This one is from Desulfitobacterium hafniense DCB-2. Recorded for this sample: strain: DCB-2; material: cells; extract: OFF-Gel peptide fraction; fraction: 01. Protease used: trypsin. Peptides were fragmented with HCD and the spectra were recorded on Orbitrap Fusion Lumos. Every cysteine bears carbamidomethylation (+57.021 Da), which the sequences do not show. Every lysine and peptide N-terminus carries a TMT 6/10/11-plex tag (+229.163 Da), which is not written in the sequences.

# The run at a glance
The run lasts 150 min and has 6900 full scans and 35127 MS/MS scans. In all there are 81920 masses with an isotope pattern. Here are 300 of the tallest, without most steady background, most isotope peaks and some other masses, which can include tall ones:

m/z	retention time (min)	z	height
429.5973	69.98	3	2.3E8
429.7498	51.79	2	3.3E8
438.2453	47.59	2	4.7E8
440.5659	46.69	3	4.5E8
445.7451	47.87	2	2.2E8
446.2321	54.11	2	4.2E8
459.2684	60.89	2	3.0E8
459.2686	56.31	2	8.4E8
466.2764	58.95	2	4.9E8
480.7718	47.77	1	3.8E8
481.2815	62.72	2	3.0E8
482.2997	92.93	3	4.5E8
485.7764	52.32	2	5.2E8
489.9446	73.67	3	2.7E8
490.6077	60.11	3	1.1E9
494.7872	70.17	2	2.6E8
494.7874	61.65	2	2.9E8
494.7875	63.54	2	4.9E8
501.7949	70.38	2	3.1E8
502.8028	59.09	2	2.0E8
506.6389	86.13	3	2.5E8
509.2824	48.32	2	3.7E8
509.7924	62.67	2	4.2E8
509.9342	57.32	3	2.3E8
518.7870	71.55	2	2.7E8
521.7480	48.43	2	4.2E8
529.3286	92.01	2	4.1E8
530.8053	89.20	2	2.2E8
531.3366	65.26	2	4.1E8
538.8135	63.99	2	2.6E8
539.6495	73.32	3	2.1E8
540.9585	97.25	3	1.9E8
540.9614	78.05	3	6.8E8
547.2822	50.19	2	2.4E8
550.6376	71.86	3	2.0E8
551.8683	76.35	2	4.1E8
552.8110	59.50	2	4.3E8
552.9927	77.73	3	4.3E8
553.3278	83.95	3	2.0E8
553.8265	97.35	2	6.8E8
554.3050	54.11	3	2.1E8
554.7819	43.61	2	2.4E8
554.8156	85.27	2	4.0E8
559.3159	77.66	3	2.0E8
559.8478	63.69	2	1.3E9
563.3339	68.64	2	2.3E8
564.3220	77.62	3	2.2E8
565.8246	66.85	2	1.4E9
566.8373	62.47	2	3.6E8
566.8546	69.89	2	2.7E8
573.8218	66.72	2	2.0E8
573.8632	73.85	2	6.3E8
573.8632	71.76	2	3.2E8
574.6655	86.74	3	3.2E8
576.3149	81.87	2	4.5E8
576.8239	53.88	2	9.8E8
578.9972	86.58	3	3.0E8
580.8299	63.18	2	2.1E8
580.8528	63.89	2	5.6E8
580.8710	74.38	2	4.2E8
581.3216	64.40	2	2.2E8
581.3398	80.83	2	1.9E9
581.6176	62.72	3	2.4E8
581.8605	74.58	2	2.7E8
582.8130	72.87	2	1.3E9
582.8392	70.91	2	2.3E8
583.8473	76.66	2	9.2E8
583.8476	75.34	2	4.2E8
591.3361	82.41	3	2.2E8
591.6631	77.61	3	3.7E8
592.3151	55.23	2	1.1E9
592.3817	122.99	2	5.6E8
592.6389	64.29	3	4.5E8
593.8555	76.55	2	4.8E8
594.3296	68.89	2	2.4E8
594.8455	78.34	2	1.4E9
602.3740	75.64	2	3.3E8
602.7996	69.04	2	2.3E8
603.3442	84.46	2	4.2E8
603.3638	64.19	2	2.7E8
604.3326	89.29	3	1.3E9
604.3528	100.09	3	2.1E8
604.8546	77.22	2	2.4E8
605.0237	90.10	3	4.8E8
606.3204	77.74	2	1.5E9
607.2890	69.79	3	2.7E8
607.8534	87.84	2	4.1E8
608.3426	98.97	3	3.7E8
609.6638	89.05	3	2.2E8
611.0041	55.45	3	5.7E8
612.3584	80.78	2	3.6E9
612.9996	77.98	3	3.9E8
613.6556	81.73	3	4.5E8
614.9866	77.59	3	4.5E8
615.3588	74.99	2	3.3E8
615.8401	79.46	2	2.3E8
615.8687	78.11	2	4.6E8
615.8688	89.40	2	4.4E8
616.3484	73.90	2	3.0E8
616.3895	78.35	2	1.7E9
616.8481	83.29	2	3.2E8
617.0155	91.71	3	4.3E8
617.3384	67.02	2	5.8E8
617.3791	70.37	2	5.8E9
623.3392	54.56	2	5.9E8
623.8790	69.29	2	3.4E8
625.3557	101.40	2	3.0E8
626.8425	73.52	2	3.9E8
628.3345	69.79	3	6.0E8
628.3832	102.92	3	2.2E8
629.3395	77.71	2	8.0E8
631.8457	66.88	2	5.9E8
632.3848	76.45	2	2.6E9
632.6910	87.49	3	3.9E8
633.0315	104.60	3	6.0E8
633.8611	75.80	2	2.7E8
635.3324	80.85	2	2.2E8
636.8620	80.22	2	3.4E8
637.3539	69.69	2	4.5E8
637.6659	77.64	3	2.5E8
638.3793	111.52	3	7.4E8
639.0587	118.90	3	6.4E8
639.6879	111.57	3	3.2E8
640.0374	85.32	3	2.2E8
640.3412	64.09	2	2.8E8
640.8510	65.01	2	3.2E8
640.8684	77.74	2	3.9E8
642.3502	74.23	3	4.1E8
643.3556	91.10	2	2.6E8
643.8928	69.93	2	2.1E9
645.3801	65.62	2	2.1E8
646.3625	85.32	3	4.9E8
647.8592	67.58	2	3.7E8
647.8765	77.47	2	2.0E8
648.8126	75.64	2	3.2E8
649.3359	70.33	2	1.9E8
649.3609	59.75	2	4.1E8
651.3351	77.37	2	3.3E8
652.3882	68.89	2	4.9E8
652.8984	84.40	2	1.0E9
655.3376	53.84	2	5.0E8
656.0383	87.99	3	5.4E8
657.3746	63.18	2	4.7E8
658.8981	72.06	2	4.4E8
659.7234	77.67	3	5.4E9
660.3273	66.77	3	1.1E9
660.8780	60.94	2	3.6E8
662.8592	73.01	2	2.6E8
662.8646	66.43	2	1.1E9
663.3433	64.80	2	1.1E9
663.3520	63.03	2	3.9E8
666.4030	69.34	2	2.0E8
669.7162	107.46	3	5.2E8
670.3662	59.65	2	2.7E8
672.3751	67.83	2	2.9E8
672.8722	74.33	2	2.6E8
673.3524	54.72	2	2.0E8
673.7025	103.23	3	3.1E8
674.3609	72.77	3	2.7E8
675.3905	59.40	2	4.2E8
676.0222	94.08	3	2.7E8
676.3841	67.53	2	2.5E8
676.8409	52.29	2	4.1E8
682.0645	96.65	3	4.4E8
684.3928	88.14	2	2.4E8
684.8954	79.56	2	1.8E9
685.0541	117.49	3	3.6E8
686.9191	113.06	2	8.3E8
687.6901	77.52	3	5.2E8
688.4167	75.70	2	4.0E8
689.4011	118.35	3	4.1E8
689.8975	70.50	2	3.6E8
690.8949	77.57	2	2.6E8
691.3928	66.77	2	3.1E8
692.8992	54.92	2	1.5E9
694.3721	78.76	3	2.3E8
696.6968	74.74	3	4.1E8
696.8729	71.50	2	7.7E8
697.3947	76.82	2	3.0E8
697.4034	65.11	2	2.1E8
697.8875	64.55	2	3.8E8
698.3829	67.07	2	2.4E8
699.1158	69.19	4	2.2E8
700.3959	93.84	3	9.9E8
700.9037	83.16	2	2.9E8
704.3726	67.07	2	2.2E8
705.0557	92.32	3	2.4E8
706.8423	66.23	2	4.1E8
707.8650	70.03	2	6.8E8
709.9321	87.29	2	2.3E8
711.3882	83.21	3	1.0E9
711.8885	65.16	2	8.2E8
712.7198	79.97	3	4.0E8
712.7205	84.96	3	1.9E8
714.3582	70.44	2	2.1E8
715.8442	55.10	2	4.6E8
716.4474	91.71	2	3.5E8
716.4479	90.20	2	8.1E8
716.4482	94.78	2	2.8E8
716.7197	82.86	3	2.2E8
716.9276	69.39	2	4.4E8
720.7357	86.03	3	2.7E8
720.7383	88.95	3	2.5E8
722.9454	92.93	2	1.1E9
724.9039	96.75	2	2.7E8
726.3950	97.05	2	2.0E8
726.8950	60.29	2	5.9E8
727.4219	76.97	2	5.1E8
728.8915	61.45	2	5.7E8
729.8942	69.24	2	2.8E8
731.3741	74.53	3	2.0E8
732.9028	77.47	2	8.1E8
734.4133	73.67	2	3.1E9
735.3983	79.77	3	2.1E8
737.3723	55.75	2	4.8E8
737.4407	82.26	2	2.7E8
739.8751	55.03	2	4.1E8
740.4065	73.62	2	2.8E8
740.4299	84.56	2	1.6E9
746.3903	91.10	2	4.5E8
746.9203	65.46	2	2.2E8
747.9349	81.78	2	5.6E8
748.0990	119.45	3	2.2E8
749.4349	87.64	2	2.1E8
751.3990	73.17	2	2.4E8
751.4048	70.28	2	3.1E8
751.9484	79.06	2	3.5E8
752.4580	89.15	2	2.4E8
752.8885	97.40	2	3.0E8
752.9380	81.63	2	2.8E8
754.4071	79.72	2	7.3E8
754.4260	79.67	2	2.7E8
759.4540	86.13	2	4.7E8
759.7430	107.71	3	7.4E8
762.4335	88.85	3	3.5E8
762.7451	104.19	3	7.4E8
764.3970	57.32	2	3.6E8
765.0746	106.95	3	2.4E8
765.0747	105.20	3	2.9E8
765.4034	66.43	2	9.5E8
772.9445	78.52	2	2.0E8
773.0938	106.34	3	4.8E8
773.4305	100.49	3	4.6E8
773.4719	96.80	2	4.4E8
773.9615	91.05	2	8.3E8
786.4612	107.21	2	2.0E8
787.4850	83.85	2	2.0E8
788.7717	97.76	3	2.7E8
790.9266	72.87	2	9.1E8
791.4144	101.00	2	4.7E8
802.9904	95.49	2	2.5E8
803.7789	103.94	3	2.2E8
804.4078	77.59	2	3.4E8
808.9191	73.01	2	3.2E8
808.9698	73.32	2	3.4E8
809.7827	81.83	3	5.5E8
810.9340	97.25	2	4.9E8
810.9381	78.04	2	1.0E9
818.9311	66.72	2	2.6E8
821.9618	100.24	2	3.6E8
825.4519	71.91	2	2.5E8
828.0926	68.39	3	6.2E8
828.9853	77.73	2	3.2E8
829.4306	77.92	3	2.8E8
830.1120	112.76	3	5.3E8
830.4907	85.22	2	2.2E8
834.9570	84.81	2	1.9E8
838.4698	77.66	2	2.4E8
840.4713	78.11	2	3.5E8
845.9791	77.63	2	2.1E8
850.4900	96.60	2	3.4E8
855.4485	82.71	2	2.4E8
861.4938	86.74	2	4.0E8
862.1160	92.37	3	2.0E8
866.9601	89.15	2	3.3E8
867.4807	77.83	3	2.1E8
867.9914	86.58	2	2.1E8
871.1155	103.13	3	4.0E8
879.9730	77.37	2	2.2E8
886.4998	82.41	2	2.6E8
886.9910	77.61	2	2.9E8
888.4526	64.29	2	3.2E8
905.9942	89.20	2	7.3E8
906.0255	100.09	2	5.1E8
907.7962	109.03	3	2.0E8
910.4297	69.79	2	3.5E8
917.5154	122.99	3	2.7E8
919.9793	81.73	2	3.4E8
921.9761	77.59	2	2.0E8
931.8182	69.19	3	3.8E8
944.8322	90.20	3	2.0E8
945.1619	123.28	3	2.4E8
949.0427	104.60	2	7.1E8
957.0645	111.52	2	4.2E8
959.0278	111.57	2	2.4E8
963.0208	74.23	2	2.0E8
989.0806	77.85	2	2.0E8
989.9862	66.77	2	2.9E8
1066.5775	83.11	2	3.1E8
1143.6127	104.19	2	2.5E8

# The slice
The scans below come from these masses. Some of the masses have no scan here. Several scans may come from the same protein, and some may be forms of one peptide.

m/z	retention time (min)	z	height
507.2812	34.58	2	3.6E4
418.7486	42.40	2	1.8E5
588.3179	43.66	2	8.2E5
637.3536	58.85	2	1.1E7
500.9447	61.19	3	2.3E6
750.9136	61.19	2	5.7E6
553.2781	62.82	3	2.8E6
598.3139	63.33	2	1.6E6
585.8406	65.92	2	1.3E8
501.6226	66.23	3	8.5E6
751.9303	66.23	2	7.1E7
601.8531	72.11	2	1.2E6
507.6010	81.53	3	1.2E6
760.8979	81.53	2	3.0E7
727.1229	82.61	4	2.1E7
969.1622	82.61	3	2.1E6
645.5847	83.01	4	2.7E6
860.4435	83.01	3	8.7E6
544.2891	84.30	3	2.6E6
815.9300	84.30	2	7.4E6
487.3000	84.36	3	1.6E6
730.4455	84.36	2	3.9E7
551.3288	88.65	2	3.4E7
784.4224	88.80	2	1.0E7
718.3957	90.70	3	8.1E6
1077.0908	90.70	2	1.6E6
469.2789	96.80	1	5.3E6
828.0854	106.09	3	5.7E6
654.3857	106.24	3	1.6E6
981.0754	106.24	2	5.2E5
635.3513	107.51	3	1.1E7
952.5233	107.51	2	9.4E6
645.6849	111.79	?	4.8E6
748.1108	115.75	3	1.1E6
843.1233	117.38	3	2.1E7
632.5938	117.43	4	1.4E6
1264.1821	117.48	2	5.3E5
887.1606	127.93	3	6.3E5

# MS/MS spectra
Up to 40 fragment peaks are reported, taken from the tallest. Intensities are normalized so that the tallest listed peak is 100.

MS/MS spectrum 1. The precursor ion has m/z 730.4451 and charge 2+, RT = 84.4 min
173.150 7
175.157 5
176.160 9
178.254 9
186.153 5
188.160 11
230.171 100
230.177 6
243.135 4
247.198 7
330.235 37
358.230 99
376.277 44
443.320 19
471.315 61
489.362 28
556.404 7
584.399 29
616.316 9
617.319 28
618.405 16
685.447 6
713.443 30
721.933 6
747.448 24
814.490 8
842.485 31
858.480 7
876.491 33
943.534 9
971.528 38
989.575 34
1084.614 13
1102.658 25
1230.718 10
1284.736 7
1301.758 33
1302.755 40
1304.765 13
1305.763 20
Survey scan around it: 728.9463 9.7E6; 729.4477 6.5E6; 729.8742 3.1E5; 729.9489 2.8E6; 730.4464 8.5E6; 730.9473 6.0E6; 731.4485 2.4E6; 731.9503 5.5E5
Annotation:
230.171,whole tag
243.135,internal IE
330.235,a1
358.230,b1
376.277,y1
443.320,a2
471.315,b2
489.362,y2
556.404,a3
584.399,b3
618.405,y3
685.447,a4
713.443,b4
721.933,precursor-17(2+)
747.448,y4
814.490,a5
842.485,b5
858.480,y5-18
876.491,y5
943.534,a6
971.528,b6
989.575,y6
1084.614,b7
1102.658,y7
Peptide: QIIEEELK
ID confidence: 99%

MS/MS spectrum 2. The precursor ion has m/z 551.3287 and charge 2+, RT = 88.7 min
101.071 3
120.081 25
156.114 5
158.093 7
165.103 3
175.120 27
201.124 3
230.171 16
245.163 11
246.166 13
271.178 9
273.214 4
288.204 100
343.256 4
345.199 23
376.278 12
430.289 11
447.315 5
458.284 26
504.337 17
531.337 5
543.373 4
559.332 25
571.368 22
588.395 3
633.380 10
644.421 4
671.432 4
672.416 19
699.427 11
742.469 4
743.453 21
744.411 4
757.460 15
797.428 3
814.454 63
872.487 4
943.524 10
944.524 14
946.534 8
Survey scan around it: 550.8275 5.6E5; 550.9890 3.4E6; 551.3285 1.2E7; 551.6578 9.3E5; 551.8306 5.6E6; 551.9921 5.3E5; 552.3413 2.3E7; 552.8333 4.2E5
Annotation:
101.071,Q immonium
158.093,y1-17
175.120,y1
230.171,whole tag
271.178,y2-17
288.204,y2
345.199,b1
430.289,a2
458.284,b2
543.373,a3
571.368,b3
671.432,a4
699.427,b4
757.460,y6
797.428,b5-17
814.454,b5
Peptide: DLLQDLR
ID confidence: 99%

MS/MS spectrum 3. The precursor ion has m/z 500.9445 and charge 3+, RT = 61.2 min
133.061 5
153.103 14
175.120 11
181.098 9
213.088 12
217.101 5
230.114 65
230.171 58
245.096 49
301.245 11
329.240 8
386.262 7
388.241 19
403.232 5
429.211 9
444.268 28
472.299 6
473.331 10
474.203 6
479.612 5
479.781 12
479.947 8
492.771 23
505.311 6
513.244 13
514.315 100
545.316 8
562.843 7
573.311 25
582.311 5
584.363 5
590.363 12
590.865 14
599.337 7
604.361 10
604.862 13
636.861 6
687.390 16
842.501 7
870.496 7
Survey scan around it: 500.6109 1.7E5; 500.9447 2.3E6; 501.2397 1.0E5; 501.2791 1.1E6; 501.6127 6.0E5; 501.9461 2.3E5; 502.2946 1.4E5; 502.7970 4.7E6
Annotation:
133.061,y1
213.088,y2-17
217.101,internal PM(+15.99)-28
230.114,y2
230.171,whole tag
245.096,internal PM(+15.99)
301.245,a1
329.240,b1
444.268,b2
474.203,y4
479.612,precursor-64(3+)
479.947,precursor-64(3+) M+1
505.311,b5-18(2+)
514.315,b5(2+)
545.316,a3
562.843,b6(2+)
573.311,b3
584.363,internal EPK
Peptide: VDEPKPM(+15.99)PN
ID confidence: 98%

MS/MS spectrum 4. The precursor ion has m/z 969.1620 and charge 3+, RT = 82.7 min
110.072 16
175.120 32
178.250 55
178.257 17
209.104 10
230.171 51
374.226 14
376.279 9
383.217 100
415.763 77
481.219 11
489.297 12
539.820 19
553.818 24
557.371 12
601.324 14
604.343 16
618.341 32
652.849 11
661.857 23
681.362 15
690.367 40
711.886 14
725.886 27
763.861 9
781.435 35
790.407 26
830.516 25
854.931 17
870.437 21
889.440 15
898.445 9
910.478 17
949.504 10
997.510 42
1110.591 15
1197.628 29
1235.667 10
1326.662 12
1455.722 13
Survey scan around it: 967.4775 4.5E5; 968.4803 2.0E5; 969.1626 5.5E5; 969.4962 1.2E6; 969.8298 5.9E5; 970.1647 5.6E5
Annotation:
110.072,H immonium
175.120,y1
209.104,internal HA
230.171,whole tag
383.217,y3
415.763,b3(2+)
481.219,y4-17
489.297,b4(2+)
553.818,b5(2+)
618.341,b6(2+)
652.849,b7-18(2+)
661.857,b7(2+)
681.362,b8-18(2+)
690.367,b8(2+)
725.886,b9(2+)
781.435,y7
790.407,b10(2+)
830.516,b3
854.931,b11(2+)
889.440,b12-18(2+)
898.445,b12(2+)
910.478,y8
997.510,y9
1110.591,y10
1197.628,y11
1235.667,b6
1326.662,y12
1455.722,y13
Peptide: KQDFEESGAEESLSEGLIDHAR
ID confidence: 99%

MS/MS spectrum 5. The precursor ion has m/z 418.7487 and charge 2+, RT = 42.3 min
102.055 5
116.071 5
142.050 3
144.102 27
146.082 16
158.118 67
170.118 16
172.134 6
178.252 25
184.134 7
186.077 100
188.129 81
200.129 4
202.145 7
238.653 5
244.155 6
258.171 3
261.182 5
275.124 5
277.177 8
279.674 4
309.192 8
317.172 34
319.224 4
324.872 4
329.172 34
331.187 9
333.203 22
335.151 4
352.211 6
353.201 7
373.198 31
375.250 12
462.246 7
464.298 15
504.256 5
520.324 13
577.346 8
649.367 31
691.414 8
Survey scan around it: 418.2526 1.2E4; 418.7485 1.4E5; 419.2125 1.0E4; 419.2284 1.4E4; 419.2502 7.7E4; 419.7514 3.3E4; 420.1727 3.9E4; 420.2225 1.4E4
Annotation: none
Peptide: unassigned

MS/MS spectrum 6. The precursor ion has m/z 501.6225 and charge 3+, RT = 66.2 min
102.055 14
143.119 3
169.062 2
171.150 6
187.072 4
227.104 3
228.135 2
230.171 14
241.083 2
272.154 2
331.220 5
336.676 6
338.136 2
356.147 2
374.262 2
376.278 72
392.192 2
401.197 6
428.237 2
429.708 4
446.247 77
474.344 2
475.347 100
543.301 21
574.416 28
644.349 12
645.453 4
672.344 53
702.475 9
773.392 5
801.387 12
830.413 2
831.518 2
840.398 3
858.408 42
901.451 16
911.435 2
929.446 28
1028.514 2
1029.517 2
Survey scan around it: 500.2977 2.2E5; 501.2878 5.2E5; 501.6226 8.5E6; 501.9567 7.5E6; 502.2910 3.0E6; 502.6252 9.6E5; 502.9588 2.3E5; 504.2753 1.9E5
Annotation:
102.055,E immonium
169.062,internal EG-18
187.072,internal EG
227.104,internal PE
228.135,internal GAV
230.171,whole tag
331.220,b1
338.136,internal PEE-18
356.147,internal PEE
376.278,y1
428.237,b2-18
446.247,b2
475.347,y2
543.301,b3
574.416,y3
644.349,a4
645.453,y4
672.344,b4
702.475,y5
773.392,a5
801.387,b5
830.413,a6
831.518,y6
840.398,b6-18
858.408,b6
901.451,a7
911.435,b7-18
929.446,b7
1028.514,b8
1029.517,b8 M+1
Peptide: TDPEEGAVVK
ID confidence: 99%

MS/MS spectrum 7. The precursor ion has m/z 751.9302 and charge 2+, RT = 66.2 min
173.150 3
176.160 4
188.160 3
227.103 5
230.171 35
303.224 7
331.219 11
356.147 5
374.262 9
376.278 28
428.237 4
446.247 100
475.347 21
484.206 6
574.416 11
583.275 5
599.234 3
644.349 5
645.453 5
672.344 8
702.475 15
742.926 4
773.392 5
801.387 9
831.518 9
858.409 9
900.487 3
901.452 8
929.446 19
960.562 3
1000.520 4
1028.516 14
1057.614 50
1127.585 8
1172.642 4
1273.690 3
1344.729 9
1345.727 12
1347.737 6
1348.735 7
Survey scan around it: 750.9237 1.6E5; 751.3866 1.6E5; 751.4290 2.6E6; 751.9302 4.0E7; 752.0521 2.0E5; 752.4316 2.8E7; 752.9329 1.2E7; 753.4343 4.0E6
The same neutral mass as scan 6, in a different charge state and at about the same time. The peaks in common include scan 6's b7, b8, y1, y2, y3, y4, y5 and y6.
Annotation:
227.103,internal PE
230.171,whole tag
303.224,a1
331.219,b1
356.147,internal PEE
376.278,y1
428.237,b2-18
446.247,b2
475.347,y2
484.206,internal PEEGA
574.416,y3
583.275,internal PEEGAV
644.349,a4
645.453,y4
672.344,b4
702.475,y5
742.926,precursor-18(2+)
773.392,a5
801.387,b5
831.518,y6
858.409,b6
901.452,a7
929.446,b7
960.562,y7
1000.520,a8
1028.516,b8
1057.614,y8
1127.585,b9
1172.642,y9
Peptide: TDPEEGAVVK
ID confidence: 99%

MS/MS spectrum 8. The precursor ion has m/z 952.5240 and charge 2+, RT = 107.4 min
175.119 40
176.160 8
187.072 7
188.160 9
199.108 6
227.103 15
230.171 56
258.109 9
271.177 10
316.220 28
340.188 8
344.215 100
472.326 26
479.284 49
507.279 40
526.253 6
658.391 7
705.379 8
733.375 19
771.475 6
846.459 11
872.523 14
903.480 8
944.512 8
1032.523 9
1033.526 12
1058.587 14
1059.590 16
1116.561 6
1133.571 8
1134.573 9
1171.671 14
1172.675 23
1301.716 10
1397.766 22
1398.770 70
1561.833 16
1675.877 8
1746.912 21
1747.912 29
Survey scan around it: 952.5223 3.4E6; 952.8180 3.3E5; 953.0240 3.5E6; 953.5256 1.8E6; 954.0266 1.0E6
Annotation:
175.119,y1
187.072,internal GE
199.108,internal PE-28
227.103,internal PE
230.171,whole tag
258.109,internal GEA
271.177,y2-17
316.220,a1
340.188,internal PEL
344.215,b1
472.326,y4
479.284,a2
507.279,b2
526.253,internal PELGE
658.391,y6
705.379,a4
733.375,b4
771.475,y7
846.459,b5
872.523,y8
903.480,b6
1032.523,b7
1058.587,y10
1059.590,y10 M+1
1133.571,b8
1134.573,b8 M+1
1171.671,y11
1397.766,y13
Peptide: NYPELGETLGEALIR
ID confidence: 99%

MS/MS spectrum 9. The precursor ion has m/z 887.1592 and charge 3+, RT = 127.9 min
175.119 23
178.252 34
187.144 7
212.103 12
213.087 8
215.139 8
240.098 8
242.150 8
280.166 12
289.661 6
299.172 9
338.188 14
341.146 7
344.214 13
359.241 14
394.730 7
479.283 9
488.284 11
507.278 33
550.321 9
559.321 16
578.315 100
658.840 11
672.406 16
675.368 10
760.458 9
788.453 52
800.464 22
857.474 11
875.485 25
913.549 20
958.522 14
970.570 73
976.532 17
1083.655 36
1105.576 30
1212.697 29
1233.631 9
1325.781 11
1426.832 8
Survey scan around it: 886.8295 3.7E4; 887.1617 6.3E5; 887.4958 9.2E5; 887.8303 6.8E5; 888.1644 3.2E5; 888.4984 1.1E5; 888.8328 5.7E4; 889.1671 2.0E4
Annotation:
175.119,y1
187.144,internal TL-28
215.139,internal TL
242.150,internal IQ
280.166,y5(2+)
299.172,internal GIQ
344.214,b1
359.241,y3
479.283,a2
488.284,y4
507.278,b2
550.321,a3
559.321,y5
578.315,b3
672.406,y6
675.368,b4
760.458,a5
788.453,b5
800.464,y7
857.474,b6-18
875.485,b6
913.549,y8
958.522,b7-18
970.570,y9
976.532,b7
1083.655,y10
1105.576,b8
1212.697,y11
1233.631,b9
1325.781,y12
1426.832,y13
Peptide: NYAPLSTEQTLELGIQIAEAIR
ID confidence: 99%

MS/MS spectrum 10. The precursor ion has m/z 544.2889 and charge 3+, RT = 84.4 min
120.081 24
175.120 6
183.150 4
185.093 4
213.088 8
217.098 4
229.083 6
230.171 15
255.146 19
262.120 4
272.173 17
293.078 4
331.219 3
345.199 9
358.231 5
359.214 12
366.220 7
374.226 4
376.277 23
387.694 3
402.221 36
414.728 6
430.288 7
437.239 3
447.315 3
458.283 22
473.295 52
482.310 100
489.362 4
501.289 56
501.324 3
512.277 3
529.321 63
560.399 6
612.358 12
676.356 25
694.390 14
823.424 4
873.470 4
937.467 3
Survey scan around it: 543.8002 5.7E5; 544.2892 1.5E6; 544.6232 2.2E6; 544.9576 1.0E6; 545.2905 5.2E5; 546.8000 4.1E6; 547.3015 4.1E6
Annotation:
120.081,F immonium
175.120,y1
185.093,internal PD-28
213.088,internal PD
230.171,whole tag
255.146,y2-17
262.120,internal FN
272.173,y2
331.219,a1
359.214,b1
430.288,a2
458.283,b2
482.310,y4
501.324,a3
529.321,b3
612.358,b4-64
676.356,b4
694.390,y6
823.424,b5
873.470,b6-64
937.467,b6
Peptide: EVAM(+15.99)FNPDPIPR
ID confidence: 99%

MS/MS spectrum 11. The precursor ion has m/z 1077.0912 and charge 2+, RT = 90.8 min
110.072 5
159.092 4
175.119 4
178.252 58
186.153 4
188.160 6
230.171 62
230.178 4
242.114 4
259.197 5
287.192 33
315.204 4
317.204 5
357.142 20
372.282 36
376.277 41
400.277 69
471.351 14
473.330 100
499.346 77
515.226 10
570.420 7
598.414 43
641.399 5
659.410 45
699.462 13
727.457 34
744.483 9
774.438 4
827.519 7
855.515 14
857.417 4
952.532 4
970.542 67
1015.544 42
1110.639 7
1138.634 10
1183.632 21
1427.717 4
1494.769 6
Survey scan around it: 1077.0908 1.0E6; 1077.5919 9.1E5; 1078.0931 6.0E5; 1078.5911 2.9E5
Annotation:
159.092,W immonium
230.171,whole tag
242.114,internal PGS
259.197,a1
287.192,b1
357.142,internal PGSD
372.282,a2
376.277,y1
400.277,b2
471.351,a3
473.330,y2
499.346,b3
570.420,a4
598.414,b4
641.399,y3-18
659.410,y3
699.462,a5
727.457,b5
774.438,y4
827.519,a6
855.515,b6
952.532,b7-18
970.542,b7
1015.544,y7
1110.639,a9
1138.634,b9
1183.632,y9
1494.769,b13
Peptide: GIVVEQDPAPGSDWPK
ID confidence: 99%

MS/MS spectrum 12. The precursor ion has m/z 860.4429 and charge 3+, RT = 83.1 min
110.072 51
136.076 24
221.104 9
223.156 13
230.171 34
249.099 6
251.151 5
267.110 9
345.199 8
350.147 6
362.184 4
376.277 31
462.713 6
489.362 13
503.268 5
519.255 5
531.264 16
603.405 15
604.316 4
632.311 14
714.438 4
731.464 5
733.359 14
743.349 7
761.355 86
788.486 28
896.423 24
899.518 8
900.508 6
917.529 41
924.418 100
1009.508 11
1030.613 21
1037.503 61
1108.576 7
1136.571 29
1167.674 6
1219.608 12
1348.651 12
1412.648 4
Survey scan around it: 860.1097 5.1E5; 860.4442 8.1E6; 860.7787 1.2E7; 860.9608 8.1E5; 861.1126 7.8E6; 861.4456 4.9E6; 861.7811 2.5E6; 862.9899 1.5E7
Annotation:
110.072,H immonium
136.076,Y immonium
223.156,internal HI-28
230.171,whole tag
249.099,internal EH-18
251.151,internal HI
267.110,internal EH
345.199,b1
376.277,y1
489.362,y2
503.268,a3
531.264,b3
603.405,y3
604.316,a4
632.311,b4
714.438,y4-17
731.464,y4
733.359,a5
743.349,b5-18
761.355,b5
788.486,y5
896.423,b13(2+)
899.518,y6-18
900.508,y6-17
917.529,y6
924.418,b6
1009.508,a7
1030.613,y7
1037.503,b7
1108.576,a8
1136.571,b8
1167.674,y8
1219.608,b9-64
1348.651,b10-64
1412.648,b10
Peptide: DGETEYIVM(+15.99)EHIEGQNLK
ID confidence: 99%

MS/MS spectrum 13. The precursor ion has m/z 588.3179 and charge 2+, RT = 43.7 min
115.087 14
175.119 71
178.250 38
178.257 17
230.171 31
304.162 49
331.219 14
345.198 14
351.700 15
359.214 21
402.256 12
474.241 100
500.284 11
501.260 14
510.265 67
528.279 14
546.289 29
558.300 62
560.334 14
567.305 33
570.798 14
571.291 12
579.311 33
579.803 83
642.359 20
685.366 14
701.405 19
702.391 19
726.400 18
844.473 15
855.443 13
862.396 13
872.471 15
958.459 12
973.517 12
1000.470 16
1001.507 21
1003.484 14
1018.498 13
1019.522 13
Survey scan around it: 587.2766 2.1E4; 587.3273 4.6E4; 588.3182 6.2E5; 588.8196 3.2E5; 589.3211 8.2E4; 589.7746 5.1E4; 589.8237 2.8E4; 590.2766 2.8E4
Annotation:
175.119,y1
230.171,whole tag
304.162,y2
331.219,a1
351.700,y5(2+)
359.214,b1
474.241,b2
501.260,b6(2+)
528.279,internal LREE
571.291,y4-18
579.311,precursor-18(2+)
579.803,precursor-17(2+)
685.366,y5-17
702.391,y5
726.400,b4-17
844.473,a5
855.443,b5-17
872.471,b5
973.517,a6
1001.507,b6
Peptide: EDLREER
ID confidence: 40%

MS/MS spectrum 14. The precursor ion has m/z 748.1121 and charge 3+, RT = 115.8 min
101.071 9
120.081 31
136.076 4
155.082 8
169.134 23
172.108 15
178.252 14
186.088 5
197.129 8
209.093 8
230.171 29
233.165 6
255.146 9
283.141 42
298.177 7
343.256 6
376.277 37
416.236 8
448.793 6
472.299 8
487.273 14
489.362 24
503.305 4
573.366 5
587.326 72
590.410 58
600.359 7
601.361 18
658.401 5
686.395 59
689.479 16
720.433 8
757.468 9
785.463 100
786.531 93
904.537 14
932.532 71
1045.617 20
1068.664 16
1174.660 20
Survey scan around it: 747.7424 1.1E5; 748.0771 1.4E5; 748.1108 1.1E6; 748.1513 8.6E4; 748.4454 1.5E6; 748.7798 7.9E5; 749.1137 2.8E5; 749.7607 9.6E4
Annotation:
101.071,Q immonium
120.081,F immonium
155.082,internal PG
169.134,internal PV-28
186.088,internal GQ
197.129,internal PV
230.171,whole tag
283.141,internal PGQ
298.177,internal PVT
343.256,b1
376.277,y1
448.793,y6-18(2+)
472.299,b2
489.362,y2
587.326,b3
590.410,y3
658.401,a4
686.395,b4
689.479,y4
720.433,y11-18(2+)
757.468,a5
785.463,b5
786.531,y5
904.537,a6
932.532,b6
1045.617,b7
1068.664,y8
1174.660,b8
Peptide: LEDVVFIEPGQPVTLK
ID confidence: 99%

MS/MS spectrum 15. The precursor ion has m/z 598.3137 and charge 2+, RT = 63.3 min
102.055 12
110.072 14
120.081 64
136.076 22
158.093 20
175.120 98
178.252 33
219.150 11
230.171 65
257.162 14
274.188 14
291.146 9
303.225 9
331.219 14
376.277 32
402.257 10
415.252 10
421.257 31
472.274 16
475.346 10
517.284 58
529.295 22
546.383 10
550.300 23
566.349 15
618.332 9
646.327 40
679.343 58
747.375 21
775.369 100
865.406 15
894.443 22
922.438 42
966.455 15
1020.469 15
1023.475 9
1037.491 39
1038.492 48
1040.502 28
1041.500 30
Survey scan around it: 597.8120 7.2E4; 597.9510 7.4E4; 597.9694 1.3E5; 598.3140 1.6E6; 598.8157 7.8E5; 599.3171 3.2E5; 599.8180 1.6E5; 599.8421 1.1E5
Annotation:
102.055,E immonium
120.081,F immonium
158.093,y1-17
175.120,y1
230.171,whole tag
257.162,y2-17
274.188,y2
303.225,a1
331.219,b1
402.257,b2
421.257,y3
517.284,b3
550.300,y4
618.332,a4
646.327,b4
679.343,y5
747.375,a5
775.369,b5
865.406,y7
894.443,a6
922.438,b6
Peptide: TADEEFVR
ID confidence: 99%

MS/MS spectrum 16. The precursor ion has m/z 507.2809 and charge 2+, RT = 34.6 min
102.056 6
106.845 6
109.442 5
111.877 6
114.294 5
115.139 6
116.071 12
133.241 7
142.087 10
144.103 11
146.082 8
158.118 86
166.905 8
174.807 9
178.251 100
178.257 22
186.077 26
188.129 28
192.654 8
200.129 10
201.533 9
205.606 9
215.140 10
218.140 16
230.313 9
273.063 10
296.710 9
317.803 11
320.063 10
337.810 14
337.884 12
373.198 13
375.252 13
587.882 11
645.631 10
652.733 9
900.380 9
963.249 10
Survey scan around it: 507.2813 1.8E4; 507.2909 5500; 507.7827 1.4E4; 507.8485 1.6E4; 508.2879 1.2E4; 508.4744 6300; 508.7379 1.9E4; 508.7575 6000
Annotation: none
Peptide: not identified

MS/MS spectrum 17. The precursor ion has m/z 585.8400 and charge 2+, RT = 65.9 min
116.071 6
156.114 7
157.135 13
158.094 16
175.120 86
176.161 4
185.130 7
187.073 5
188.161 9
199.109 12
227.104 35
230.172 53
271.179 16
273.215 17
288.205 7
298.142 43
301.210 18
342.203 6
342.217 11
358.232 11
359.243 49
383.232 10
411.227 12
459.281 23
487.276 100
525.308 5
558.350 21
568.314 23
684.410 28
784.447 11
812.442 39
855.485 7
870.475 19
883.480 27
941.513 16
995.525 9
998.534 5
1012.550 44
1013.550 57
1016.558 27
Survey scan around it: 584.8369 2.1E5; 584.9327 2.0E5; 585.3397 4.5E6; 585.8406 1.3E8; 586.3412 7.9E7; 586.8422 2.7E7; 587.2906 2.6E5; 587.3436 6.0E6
Annotation:
157.135,internal AI-28
158.094,y1-17
175.120,y1
185.130,internal AI
187.073,internal GE
199.109,internal PE-28
227.104,internal PE
230.172,whole tag
271.179,y2-17
273.215,a1
288.205,y2
298.142,internal PEA
301.210,b1
342.217,y3-17
358.232,b2
359.243,y3
411.227,internal PEAI
459.281,a3
487.276,b3
568.314,y5-17
684.410,y6
784.447,a6
812.442,b6
855.485,a7
870.475,y8
883.480,b7
Peptide: AGEVPEAIR
ID confidence: 99%

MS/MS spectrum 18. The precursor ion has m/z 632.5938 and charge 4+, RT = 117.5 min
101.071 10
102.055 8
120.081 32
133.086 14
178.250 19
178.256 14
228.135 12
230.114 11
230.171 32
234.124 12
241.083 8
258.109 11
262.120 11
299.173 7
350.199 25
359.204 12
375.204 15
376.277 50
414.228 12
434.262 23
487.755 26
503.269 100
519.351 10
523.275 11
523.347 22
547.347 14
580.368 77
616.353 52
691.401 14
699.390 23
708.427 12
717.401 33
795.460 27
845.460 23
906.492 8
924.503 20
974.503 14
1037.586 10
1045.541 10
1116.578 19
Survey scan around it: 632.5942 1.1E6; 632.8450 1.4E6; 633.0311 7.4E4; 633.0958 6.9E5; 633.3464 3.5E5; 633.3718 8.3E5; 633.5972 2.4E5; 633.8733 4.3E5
Annotation:
101.071,Q immonium
102.055,E immonium
120.081,F immonium
228.135,internal IN
230.114,internal TQ
230.171,whole tag
234.124,internal NF-28
258.109,internal QE
262.120,internal NF
299.173,internal AIN
375.204,internal INF
376.277,y1
503.269,b3
523.347,y2
580.368,y3
616.353,b4
691.401,y4-17
699.390,b5-18
708.427,y4
717.401,b5
795.460,y5
845.460,b6
906.492,y6-18
924.503,y6
974.503,b7
1037.586,y7
1045.541,b8
1116.578,b9
Peptide: TGDITQEAAINFLESQGFK
ID confidence: 99%

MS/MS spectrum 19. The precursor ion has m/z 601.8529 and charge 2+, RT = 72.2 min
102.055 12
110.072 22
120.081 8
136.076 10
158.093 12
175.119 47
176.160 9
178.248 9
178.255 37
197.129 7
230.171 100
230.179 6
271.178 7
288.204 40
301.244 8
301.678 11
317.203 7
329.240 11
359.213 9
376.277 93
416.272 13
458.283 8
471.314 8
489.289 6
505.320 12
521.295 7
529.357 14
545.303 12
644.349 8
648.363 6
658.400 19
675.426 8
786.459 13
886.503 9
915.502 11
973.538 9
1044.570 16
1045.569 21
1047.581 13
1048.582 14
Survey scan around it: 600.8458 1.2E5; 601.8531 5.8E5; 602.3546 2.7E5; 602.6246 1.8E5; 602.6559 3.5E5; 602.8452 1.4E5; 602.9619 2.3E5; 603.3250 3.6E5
Annotation:
102.055,E immonium
158.093,y1-17
175.119,y1
230.171,whole tag
271.178,y2-17
288.204,y2
317.203,b1
416.272,b2
529.357,b3
545.303,y4
658.400,b4
786.459,b5
886.503,y7
915.502,b6
Peptide: SVLEQEIR
ID confidence: 99%

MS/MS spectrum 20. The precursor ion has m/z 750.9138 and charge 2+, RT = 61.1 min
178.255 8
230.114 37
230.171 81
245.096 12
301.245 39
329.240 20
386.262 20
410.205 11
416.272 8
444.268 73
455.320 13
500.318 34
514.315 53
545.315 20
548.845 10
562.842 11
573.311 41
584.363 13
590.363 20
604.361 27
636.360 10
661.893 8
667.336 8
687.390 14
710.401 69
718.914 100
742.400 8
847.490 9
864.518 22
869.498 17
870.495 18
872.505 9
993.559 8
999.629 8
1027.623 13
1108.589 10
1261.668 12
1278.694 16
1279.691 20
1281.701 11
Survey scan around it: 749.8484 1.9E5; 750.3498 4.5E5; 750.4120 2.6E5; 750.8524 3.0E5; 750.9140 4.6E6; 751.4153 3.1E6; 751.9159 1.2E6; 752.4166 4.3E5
Same neutral mass as scan 3, in a different charge state and at about the same time. Recurring here: that scan's b1, b2, b3, b5(2+), b6(2+) and y2.
Annotation:
230.114,y2
230.171,whole tag
301.245,a1
329.240,b1
410.205,y4-64
416.272,a2
444.268,b2
514.315,b5(2+)
545.315,a3
562.842,b6(2+)
573.311,b3
584.363,internal EPK
636.360,b7(2+)
718.914,precursor-64(2+)
742.400,precursor-17(2+)
864.518,y6-64
993.559,y7-64
999.629,a5
1027.623,b5
1108.589,y8-64
Peptide: VDEPKPM(+15.99)PN
ID confidence: 99%

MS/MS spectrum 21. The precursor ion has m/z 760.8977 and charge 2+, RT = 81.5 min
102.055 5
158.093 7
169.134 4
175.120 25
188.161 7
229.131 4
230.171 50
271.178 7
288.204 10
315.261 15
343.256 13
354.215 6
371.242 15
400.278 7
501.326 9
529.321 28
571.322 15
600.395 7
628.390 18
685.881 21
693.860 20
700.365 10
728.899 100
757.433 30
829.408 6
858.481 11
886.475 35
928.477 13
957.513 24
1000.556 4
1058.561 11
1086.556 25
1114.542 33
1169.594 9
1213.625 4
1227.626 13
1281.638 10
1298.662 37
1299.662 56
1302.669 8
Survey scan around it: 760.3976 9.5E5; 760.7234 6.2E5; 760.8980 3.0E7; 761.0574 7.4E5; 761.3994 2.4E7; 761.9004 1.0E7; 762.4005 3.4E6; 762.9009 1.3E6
Annotation:
102.055,E immonium
158.093,y1-17
175.120,y1
230.171,whole tag
271.178,y2-17
288.204,y2
315.261,a1
343.256,b1
371.242,y3-64
400.278,b2
501.326,a3
529.321,b3
571.322,y5-64
600.395,a4
628.390,b4
700.365,y6-64
728.899,precursor-64(2+)
757.433,b5
829.408,y7-64
858.481,a6
886.475,b6
928.477,y8-64
957.513,b7
1058.561,a8
1086.556,b8
1114.542,y10-64
1169.594,b9-64
Peptide: LGEVEEAEM(+15.99)LR
ID confidence: 99%

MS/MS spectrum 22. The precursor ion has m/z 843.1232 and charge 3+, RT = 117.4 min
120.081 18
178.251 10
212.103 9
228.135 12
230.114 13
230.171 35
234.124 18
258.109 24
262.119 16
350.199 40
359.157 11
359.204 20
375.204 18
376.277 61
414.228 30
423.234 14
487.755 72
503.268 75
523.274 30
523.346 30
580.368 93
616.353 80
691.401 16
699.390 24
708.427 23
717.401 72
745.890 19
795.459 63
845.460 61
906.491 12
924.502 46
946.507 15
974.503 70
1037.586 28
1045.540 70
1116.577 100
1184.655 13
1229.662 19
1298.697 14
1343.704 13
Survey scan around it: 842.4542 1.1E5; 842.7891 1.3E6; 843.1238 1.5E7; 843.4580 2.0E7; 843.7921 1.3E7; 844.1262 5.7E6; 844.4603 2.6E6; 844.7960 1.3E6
The same neutral mass as scan 18, at another charge and at about the same time. Shared peaks include that scan's b9, y1, y2, y3, y4, y5, y6 and y7.
Annotation:
120.081,F immonium
212.103,internal TQ-18
228.135,internal IN
230.114,internal TQ
230.171,whole tag
234.124,internal NF-28
258.109,internal QE
262.119,internal NF
359.157,internal TQE
375.204,internal INF
376.277,y1
503.268,b3
523.346,y2
580.368,y3
616.353,b4
691.401,y4-17
699.390,b5-18
708.427,y4
717.401,b5
795.459,y5
845.460,b6
906.491,y6-18
924.502,y6
946.507,a7
974.503,b7
1037.586,y7
1045.540,b8
1116.577,b9
1184.655,y8
1229.662,b10
1298.697,y9
1343.704,b11
Peptide: TGDITQEAAINFLESQGFK
ID confidence: 99%

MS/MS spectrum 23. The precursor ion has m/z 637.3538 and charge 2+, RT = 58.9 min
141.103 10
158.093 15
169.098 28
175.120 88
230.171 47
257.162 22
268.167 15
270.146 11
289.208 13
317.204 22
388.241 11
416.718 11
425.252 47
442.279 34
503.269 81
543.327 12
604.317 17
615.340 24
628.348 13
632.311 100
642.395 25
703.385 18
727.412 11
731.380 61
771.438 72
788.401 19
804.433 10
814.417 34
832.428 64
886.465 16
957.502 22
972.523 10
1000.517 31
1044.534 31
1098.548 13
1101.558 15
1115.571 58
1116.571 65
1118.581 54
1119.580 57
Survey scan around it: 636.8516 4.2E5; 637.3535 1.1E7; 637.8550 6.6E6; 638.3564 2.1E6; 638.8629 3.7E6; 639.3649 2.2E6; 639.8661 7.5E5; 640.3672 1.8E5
Annotation:
141.103,internal PA-28
158.093,y1-17
169.098,internal PA
175.120,y1
230.171,whole tag
257.162,y2-17
268.167,internal PAV
270.146,internal TPA
289.208,a1
317.204,b1
388.241,b2
425.252,y4-17
442.279,y4
503.269,b3
543.327,y5
604.317,a4
628.348,precursor-18(2+)
632.311,b4
642.395,y6
703.385,a5
731.380,b5
771.438,y7
804.433,a6
814.417,b6-18
832.428,b6
886.465,y8
957.502,y9
972.523,a8
1000.517,b8
Peptide: SADEVTPAVR
ID confidence: 99%

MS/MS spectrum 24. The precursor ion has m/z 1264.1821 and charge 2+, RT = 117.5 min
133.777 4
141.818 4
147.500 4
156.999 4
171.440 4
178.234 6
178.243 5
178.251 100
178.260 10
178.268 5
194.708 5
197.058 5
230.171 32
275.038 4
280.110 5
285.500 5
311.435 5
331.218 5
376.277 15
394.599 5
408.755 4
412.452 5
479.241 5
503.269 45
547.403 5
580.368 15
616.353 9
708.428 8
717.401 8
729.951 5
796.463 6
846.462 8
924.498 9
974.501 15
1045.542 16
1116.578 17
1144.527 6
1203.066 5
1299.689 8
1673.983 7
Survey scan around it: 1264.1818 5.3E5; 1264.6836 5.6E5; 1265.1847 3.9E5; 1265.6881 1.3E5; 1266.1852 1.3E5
The same neutral mass as scan 22, in a different charge state and at about the same time. The peaks in common include scan 22's b5, b7, b8, b9, y1, y3, y4 and y6.
Annotation:
230.171,whole tag
331.218,b1
376.277,y1
503.269,b3
580.368,y3
616.353,b4
708.428,y4
717.401,b5
924.498,y6
974.501,b7
1045.542,b8
1116.578,b9
Peptide: TGDITQEAAINFLESQGFK
ID confidence: 99%

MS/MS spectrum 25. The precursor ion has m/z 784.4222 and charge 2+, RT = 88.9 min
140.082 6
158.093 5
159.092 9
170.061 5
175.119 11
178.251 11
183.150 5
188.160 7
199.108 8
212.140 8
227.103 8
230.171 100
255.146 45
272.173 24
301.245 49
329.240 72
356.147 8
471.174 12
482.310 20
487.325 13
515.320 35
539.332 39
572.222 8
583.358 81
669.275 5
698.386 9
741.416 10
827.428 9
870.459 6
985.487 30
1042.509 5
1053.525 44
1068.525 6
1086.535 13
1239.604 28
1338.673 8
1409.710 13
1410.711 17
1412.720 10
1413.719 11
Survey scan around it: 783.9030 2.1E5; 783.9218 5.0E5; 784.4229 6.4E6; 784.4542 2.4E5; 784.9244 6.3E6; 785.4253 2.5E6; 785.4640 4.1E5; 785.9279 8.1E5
Annotation:
158.093,y1-17
159.092,W immonium
175.119,y1
199.108,internal TP
227.103,internal PE
230.171,whole tag
255.146,y2-17
272.173,y2
301.245,a1
329.240,b1
356.147,internal PEE
471.174,internal PEED
482.310,y4
487.325,a2
515.320,b2
572.222,internal PEEDT
583.358,y5
669.275,internal PEEDTP
698.386,y6
741.416,b4
827.428,y7
870.459,b5
985.487,b6
1053.525,y9
1068.525,b7-18
1086.535,b7
1239.604,y10
Peptide: VWPEEDTPIPR
ID confidence: 99%

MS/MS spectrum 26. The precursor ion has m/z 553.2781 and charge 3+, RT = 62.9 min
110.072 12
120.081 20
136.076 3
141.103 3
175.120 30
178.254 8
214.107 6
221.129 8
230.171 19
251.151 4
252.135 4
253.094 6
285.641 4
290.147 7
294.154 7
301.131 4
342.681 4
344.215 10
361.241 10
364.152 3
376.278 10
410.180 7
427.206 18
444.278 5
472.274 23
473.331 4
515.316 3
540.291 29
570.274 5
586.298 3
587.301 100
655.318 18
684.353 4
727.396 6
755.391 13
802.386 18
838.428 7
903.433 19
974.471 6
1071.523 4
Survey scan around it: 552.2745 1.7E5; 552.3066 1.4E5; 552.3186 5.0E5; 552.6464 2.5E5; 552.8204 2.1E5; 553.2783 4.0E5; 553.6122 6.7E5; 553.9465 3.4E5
Annotation:
110.072,H immonium
120.081,F immonium
175.120,y1
214.107,y3(2+)
230.171,whole tag
251.151,internal IH
253.094,internal HD
290.147,y2
344.215,b1
364.152,internal TFD
410.180,y3-17
427.206,y3
444.278,a2
472.274,b2
540.291,y4
570.274,b3-17
587.301,b3
655.318,y5
684.353,b4
727.396,a5
755.391,b5
802.386,y6
838.428,b6-18
903.433,y7
974.471,y8
1071.523,y9
Peptide: NQDPATFDIHDR
ID confidence: 99%

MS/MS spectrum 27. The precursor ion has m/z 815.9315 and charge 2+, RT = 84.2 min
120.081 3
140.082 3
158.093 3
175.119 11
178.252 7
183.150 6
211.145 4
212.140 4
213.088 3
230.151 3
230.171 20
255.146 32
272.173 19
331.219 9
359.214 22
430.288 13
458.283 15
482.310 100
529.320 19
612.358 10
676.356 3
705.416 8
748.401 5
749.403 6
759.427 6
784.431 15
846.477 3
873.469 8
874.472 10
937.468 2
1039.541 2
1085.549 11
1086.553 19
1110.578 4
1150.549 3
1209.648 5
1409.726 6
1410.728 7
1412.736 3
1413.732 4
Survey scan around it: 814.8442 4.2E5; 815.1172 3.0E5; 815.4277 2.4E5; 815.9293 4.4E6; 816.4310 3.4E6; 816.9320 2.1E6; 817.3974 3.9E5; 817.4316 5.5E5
The same neutral mass as scan 10, in a different charge state and at about the same time. Recurring here: that scan's b1, b2, b3, b4, b6, y1, y2 and y4.
Annotation:
120.081,F immonium
158.093,y1-17
175.119,y1
183.150,internal PI-28
211.145,internal PI
213.088,internal PD
230.171,whole tag
255.146,y2-17
272.173,y2
331.219,a1
359.214,b1
430.288,a2
458.283,b2
482.310,y4
529.320,b3
612.358,b4-64
676.356,b4
759.427,b5-64
873.469,b6-64
937.468,b6
1085.549,b8-64
Peptide: EVAM(+15.99)FNPDPIPR
ID confidence: 99%

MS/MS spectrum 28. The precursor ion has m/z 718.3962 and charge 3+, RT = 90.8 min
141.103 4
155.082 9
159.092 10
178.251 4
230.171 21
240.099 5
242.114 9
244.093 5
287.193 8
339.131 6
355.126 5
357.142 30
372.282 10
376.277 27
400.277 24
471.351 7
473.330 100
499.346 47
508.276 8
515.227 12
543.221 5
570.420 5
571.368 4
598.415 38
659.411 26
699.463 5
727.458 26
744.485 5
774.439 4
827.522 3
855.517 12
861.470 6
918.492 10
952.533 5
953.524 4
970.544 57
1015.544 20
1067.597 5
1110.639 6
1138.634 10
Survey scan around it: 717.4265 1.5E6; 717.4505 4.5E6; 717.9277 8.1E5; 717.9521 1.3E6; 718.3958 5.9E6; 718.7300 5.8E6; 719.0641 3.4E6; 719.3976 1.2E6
Same neutral mass as scan 11, at another charge and at about the same time. The peaks in common include scan 11's b6, b7, b9, y1, y2, y3, y4 and y7.
Annotation:
155.082,internal PG
159.092,W immonium
230.171,whole tag
242.114,internal PGS
244.093,internal QD
287.193,b1
357.142,internal PGSD
372.282,a2
376.277,y1
400.277,b2
471.351,a3
473.330,y2
499.346,b3
508.276,y7(2+)
543.221,internal PGSDW
570.420,a4
598.415,b4
659.411,y3
699.463,a5
727.458,b5
774.439,y4
827.522,a6
855.517,b6
861.470,y5
918.492,y6
952.533,b7-18
953.524,b7-17
970.544,b7
1015.544,y7
1067.597,b8
1110.639,a9
1138.634,b9
Peptide: GIVVEQDPAPGSDWPK
ID confidence: 99%

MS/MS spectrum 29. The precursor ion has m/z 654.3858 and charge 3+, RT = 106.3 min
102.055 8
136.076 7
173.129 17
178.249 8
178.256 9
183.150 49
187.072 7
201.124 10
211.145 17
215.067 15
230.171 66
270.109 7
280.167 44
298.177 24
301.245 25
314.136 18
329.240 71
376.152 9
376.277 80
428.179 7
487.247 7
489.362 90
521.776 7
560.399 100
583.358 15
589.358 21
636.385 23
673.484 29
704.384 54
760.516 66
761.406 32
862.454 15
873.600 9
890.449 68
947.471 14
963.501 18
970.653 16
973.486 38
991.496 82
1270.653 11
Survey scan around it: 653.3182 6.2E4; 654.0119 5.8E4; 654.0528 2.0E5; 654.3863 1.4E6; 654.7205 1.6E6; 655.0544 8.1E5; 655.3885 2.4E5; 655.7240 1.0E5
Annotation:
102.055,E immonium
136.076,Y immonium
173.129,internal IS-28
183.150,internal PI-28
187.072,internal GE
201.124,internal IS
211.145,internal PI
230.171,whole tag
280.167,internal PIS-18
298.177,internal PIS
301.245,a1
329.240,b1
376.152,internal PYD
376.277,y1
489.362,y2
560.399,y3
589.358,b3
673.484,y4
704.384,b4
760.516,y5
761.406,b5
862.454,a6
873.600,y6
890.449,b6
963.501,a7
970.653,y7
973.486,b7-18
991.496,b7
1270.653,b10-18
Peptide: VPYDGETPISIALK
ID confidence: 99%

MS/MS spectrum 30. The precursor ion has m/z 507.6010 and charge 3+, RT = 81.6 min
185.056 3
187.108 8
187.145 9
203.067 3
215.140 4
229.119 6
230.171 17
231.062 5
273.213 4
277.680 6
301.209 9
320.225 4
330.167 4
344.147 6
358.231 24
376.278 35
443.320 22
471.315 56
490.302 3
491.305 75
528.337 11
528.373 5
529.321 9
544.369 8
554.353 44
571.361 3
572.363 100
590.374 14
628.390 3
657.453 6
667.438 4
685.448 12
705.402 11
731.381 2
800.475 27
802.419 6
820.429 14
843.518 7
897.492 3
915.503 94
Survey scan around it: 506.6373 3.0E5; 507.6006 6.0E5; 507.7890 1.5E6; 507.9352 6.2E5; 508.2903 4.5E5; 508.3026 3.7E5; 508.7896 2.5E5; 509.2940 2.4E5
Annotation:
230.171,whole tag
529.321,b3
628.390,b4
Peptide: LGEVEEAEM(+15.99)LR
ID confidence: 50%

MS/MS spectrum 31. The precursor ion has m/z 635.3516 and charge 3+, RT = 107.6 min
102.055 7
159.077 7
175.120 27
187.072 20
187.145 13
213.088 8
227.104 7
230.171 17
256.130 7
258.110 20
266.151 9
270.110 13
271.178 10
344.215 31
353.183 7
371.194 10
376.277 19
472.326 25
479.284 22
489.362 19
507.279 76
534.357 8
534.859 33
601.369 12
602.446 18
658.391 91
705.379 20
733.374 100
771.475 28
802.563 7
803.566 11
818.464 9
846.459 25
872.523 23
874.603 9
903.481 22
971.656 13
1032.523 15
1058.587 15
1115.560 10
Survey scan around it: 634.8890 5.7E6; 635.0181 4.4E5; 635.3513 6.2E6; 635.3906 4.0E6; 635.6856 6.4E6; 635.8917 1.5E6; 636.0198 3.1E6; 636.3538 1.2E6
The same neutral mass as scan 8, at another charge and at about the same time. Shared peaks include that scan's b6, b7, y1, y4, y6, y7, y8 and y10.
Annotation:
102.055,E immonium
159.077,internal GE-28
175.120,y1
187.072,internal GE
227.104,internal PE
230.171,whole tag
258.110,internal GEA
271.178,y2-17
344.215,b1
371.194,internal LGEA
472.326,y4
479.284,a2
507.279,b2
601.369,y5
658.391,y6
705.379,a4
733.374,b4
771.475,y7
818.464,a5
846.459,b5
872.523,y8
903.481,b6
1032.523,b7
1058.587,y10
1115.560,b8-18
Peptide: NYPELGETLGEALIR
ID confidence: 99%

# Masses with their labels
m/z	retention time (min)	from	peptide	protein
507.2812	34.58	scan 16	unassigned	-
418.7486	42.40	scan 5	unassigned	-
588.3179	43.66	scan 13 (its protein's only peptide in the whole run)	EDLREER (only a guess)	Transcriptional regulator, MarR family (B8FRD9), if the peptide is right (rests on one peptide)
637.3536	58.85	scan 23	SADEVTPAVR	PEGA domain-containing protein (B8FUM9)
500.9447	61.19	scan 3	VDEPKPM(+15.99)PN	non-specific serine/threonine protein kinase (B8FS72)
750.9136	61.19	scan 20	VDEPKPM(+15.99)PN	non-specific serine/threonine protein kinase (B8FS72)
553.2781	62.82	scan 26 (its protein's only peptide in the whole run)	NQDPATFDIHDR	Metal dependent phosphohydrolase (B8FQU9) (rests on one peptide)
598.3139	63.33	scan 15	TADEEFVR	non-specific serine/threonine protein kinase (B8FS72)
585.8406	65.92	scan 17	AGEVPEAIR	rpsE
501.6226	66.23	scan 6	TDPEEGAVVK	non-specific serine/threonine protein kinase (B8FS72)
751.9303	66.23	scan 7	TDPEEGAVVK	non-specific serine/threonine protein kinase (B8FS72)
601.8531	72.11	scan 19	SVLEQEIR	Glyoxylate/hydroxypyruvate reductase B (B8FXC5)
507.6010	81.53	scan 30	LGEVEEAEM(+15.99)LR (only a guess)	purM, if the peptide is right
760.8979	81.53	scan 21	LGEVEEAEM(+15.99)LR	purM
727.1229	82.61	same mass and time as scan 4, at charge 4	KQDFEESGAEESLSEGLIDHAR	Phosphoesterase RecJ domain protein (B8FR04)
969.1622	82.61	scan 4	KQDFEESGAEESLSEGLIDHAR	Phosphoesterase RecJ domain protein (B8FR04)
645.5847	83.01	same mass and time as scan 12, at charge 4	DGETEYIVM(+15.99)EHIEGQNLK	non-specific serine/threonine protein kinase (B8FS72)
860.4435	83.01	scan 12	DGETEYIVM(+15.99)EHIEGQNLK	non-specific serine/threonine protein kinase (B8FS72)
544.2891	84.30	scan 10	EVAM(+15.99)FNPDPIPR	Phosphoesterase RecJ domain protein (B8FR04)
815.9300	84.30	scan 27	EVAM(+15.99)FNPDPIPR	Phosphoesterase RecJ domain protein (B8FR04)
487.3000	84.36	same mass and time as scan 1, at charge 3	QIIEEELK	Phosphoesterase RecJ domain protein (B8FR04)
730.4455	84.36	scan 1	QIIEEELK	Phosphoesterase RecJ domain protein (B8FR04)
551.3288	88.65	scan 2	DLLQDLR	non-specific serine/threonine protein kinase (B8FS72)
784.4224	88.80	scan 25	VWPEEDTPIPR	Glyoxylate/hydroxypyruvate reductase B (B8FXC5)
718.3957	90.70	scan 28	GIVVEQDPAPGSDWPK	non-specific serine/threonine protein kinase (B8FS72)
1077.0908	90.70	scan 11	GIVVEQDPAPGSDWPK	non-specific serine/threonine protein kinase (B8FS72)
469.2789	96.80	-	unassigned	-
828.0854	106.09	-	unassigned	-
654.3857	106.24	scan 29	VPYDGETPISIALK	non-specific serine/threonine protein kinase (B8FS72)
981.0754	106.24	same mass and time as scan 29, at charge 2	VPYDGETPISIALK	non-specific serine/threonine protein kinase (B8FS72)
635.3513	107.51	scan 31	NYPELGETLGEALIR	purM
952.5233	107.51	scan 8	NYPELGETLGEALIR	purM
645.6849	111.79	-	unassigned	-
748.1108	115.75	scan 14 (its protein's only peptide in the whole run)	LEDVVFIEPGQPVTLK	DUF1638 domain-containing protein (B8FUQ8) (rests on one peptide)
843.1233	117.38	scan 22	TGDITQEAAINFLESQGFK	non-specific serine/threonine protein kinase (B8FS72)
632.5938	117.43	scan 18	TGDITQEAAINFLESQGFK	non-specific serine/threonine protein kinase (B8FS72)
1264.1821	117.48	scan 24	TGDITQEAAINFLESQGFK	non-specific serine/threonine protein kinase (B8FS72)
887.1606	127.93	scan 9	NYAPLSTEQTLELGIQIAEAIR	non-specific serine/threonine protein kinase (B8FS72)

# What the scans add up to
- Scans 1, 4, 10 and 27: 3 peptides of Phosphoesterase RecJ domain protein (Dhaf_3674, B8FR04). These scans cover residues 48-59, 229-250 and 314-321 of its 326 residues.
- Scans 2, 3, 6, 7, 9, 11, 12, 15, 18, 20, 22, 24, 28 and 29: 9 peptides of non-specific serine/threonine protein kinase (Dhaf_3844, B8FS72). These scans cover residues 45-52, 78-95, 100-121, 206-219, 260-266, 394-403, 426-444, 461-476 and 489-497 of its 579 residues.
- Scans 8, 21 and 31: 2 peptides of Phosphoribosylformylglycinamidine cyclo-ligase (purM, B8FP03). These scans cover residues 206-220 and 282-292 of its 339 residues. Scan 30 may belong here too.
- Scans 19 and 25: 2 peptides of Glyoxylate/hydroxypyruvate reductase B (Dhaf_2820, B8FXC5). These scans cover residues 33-51 of its 334 residues.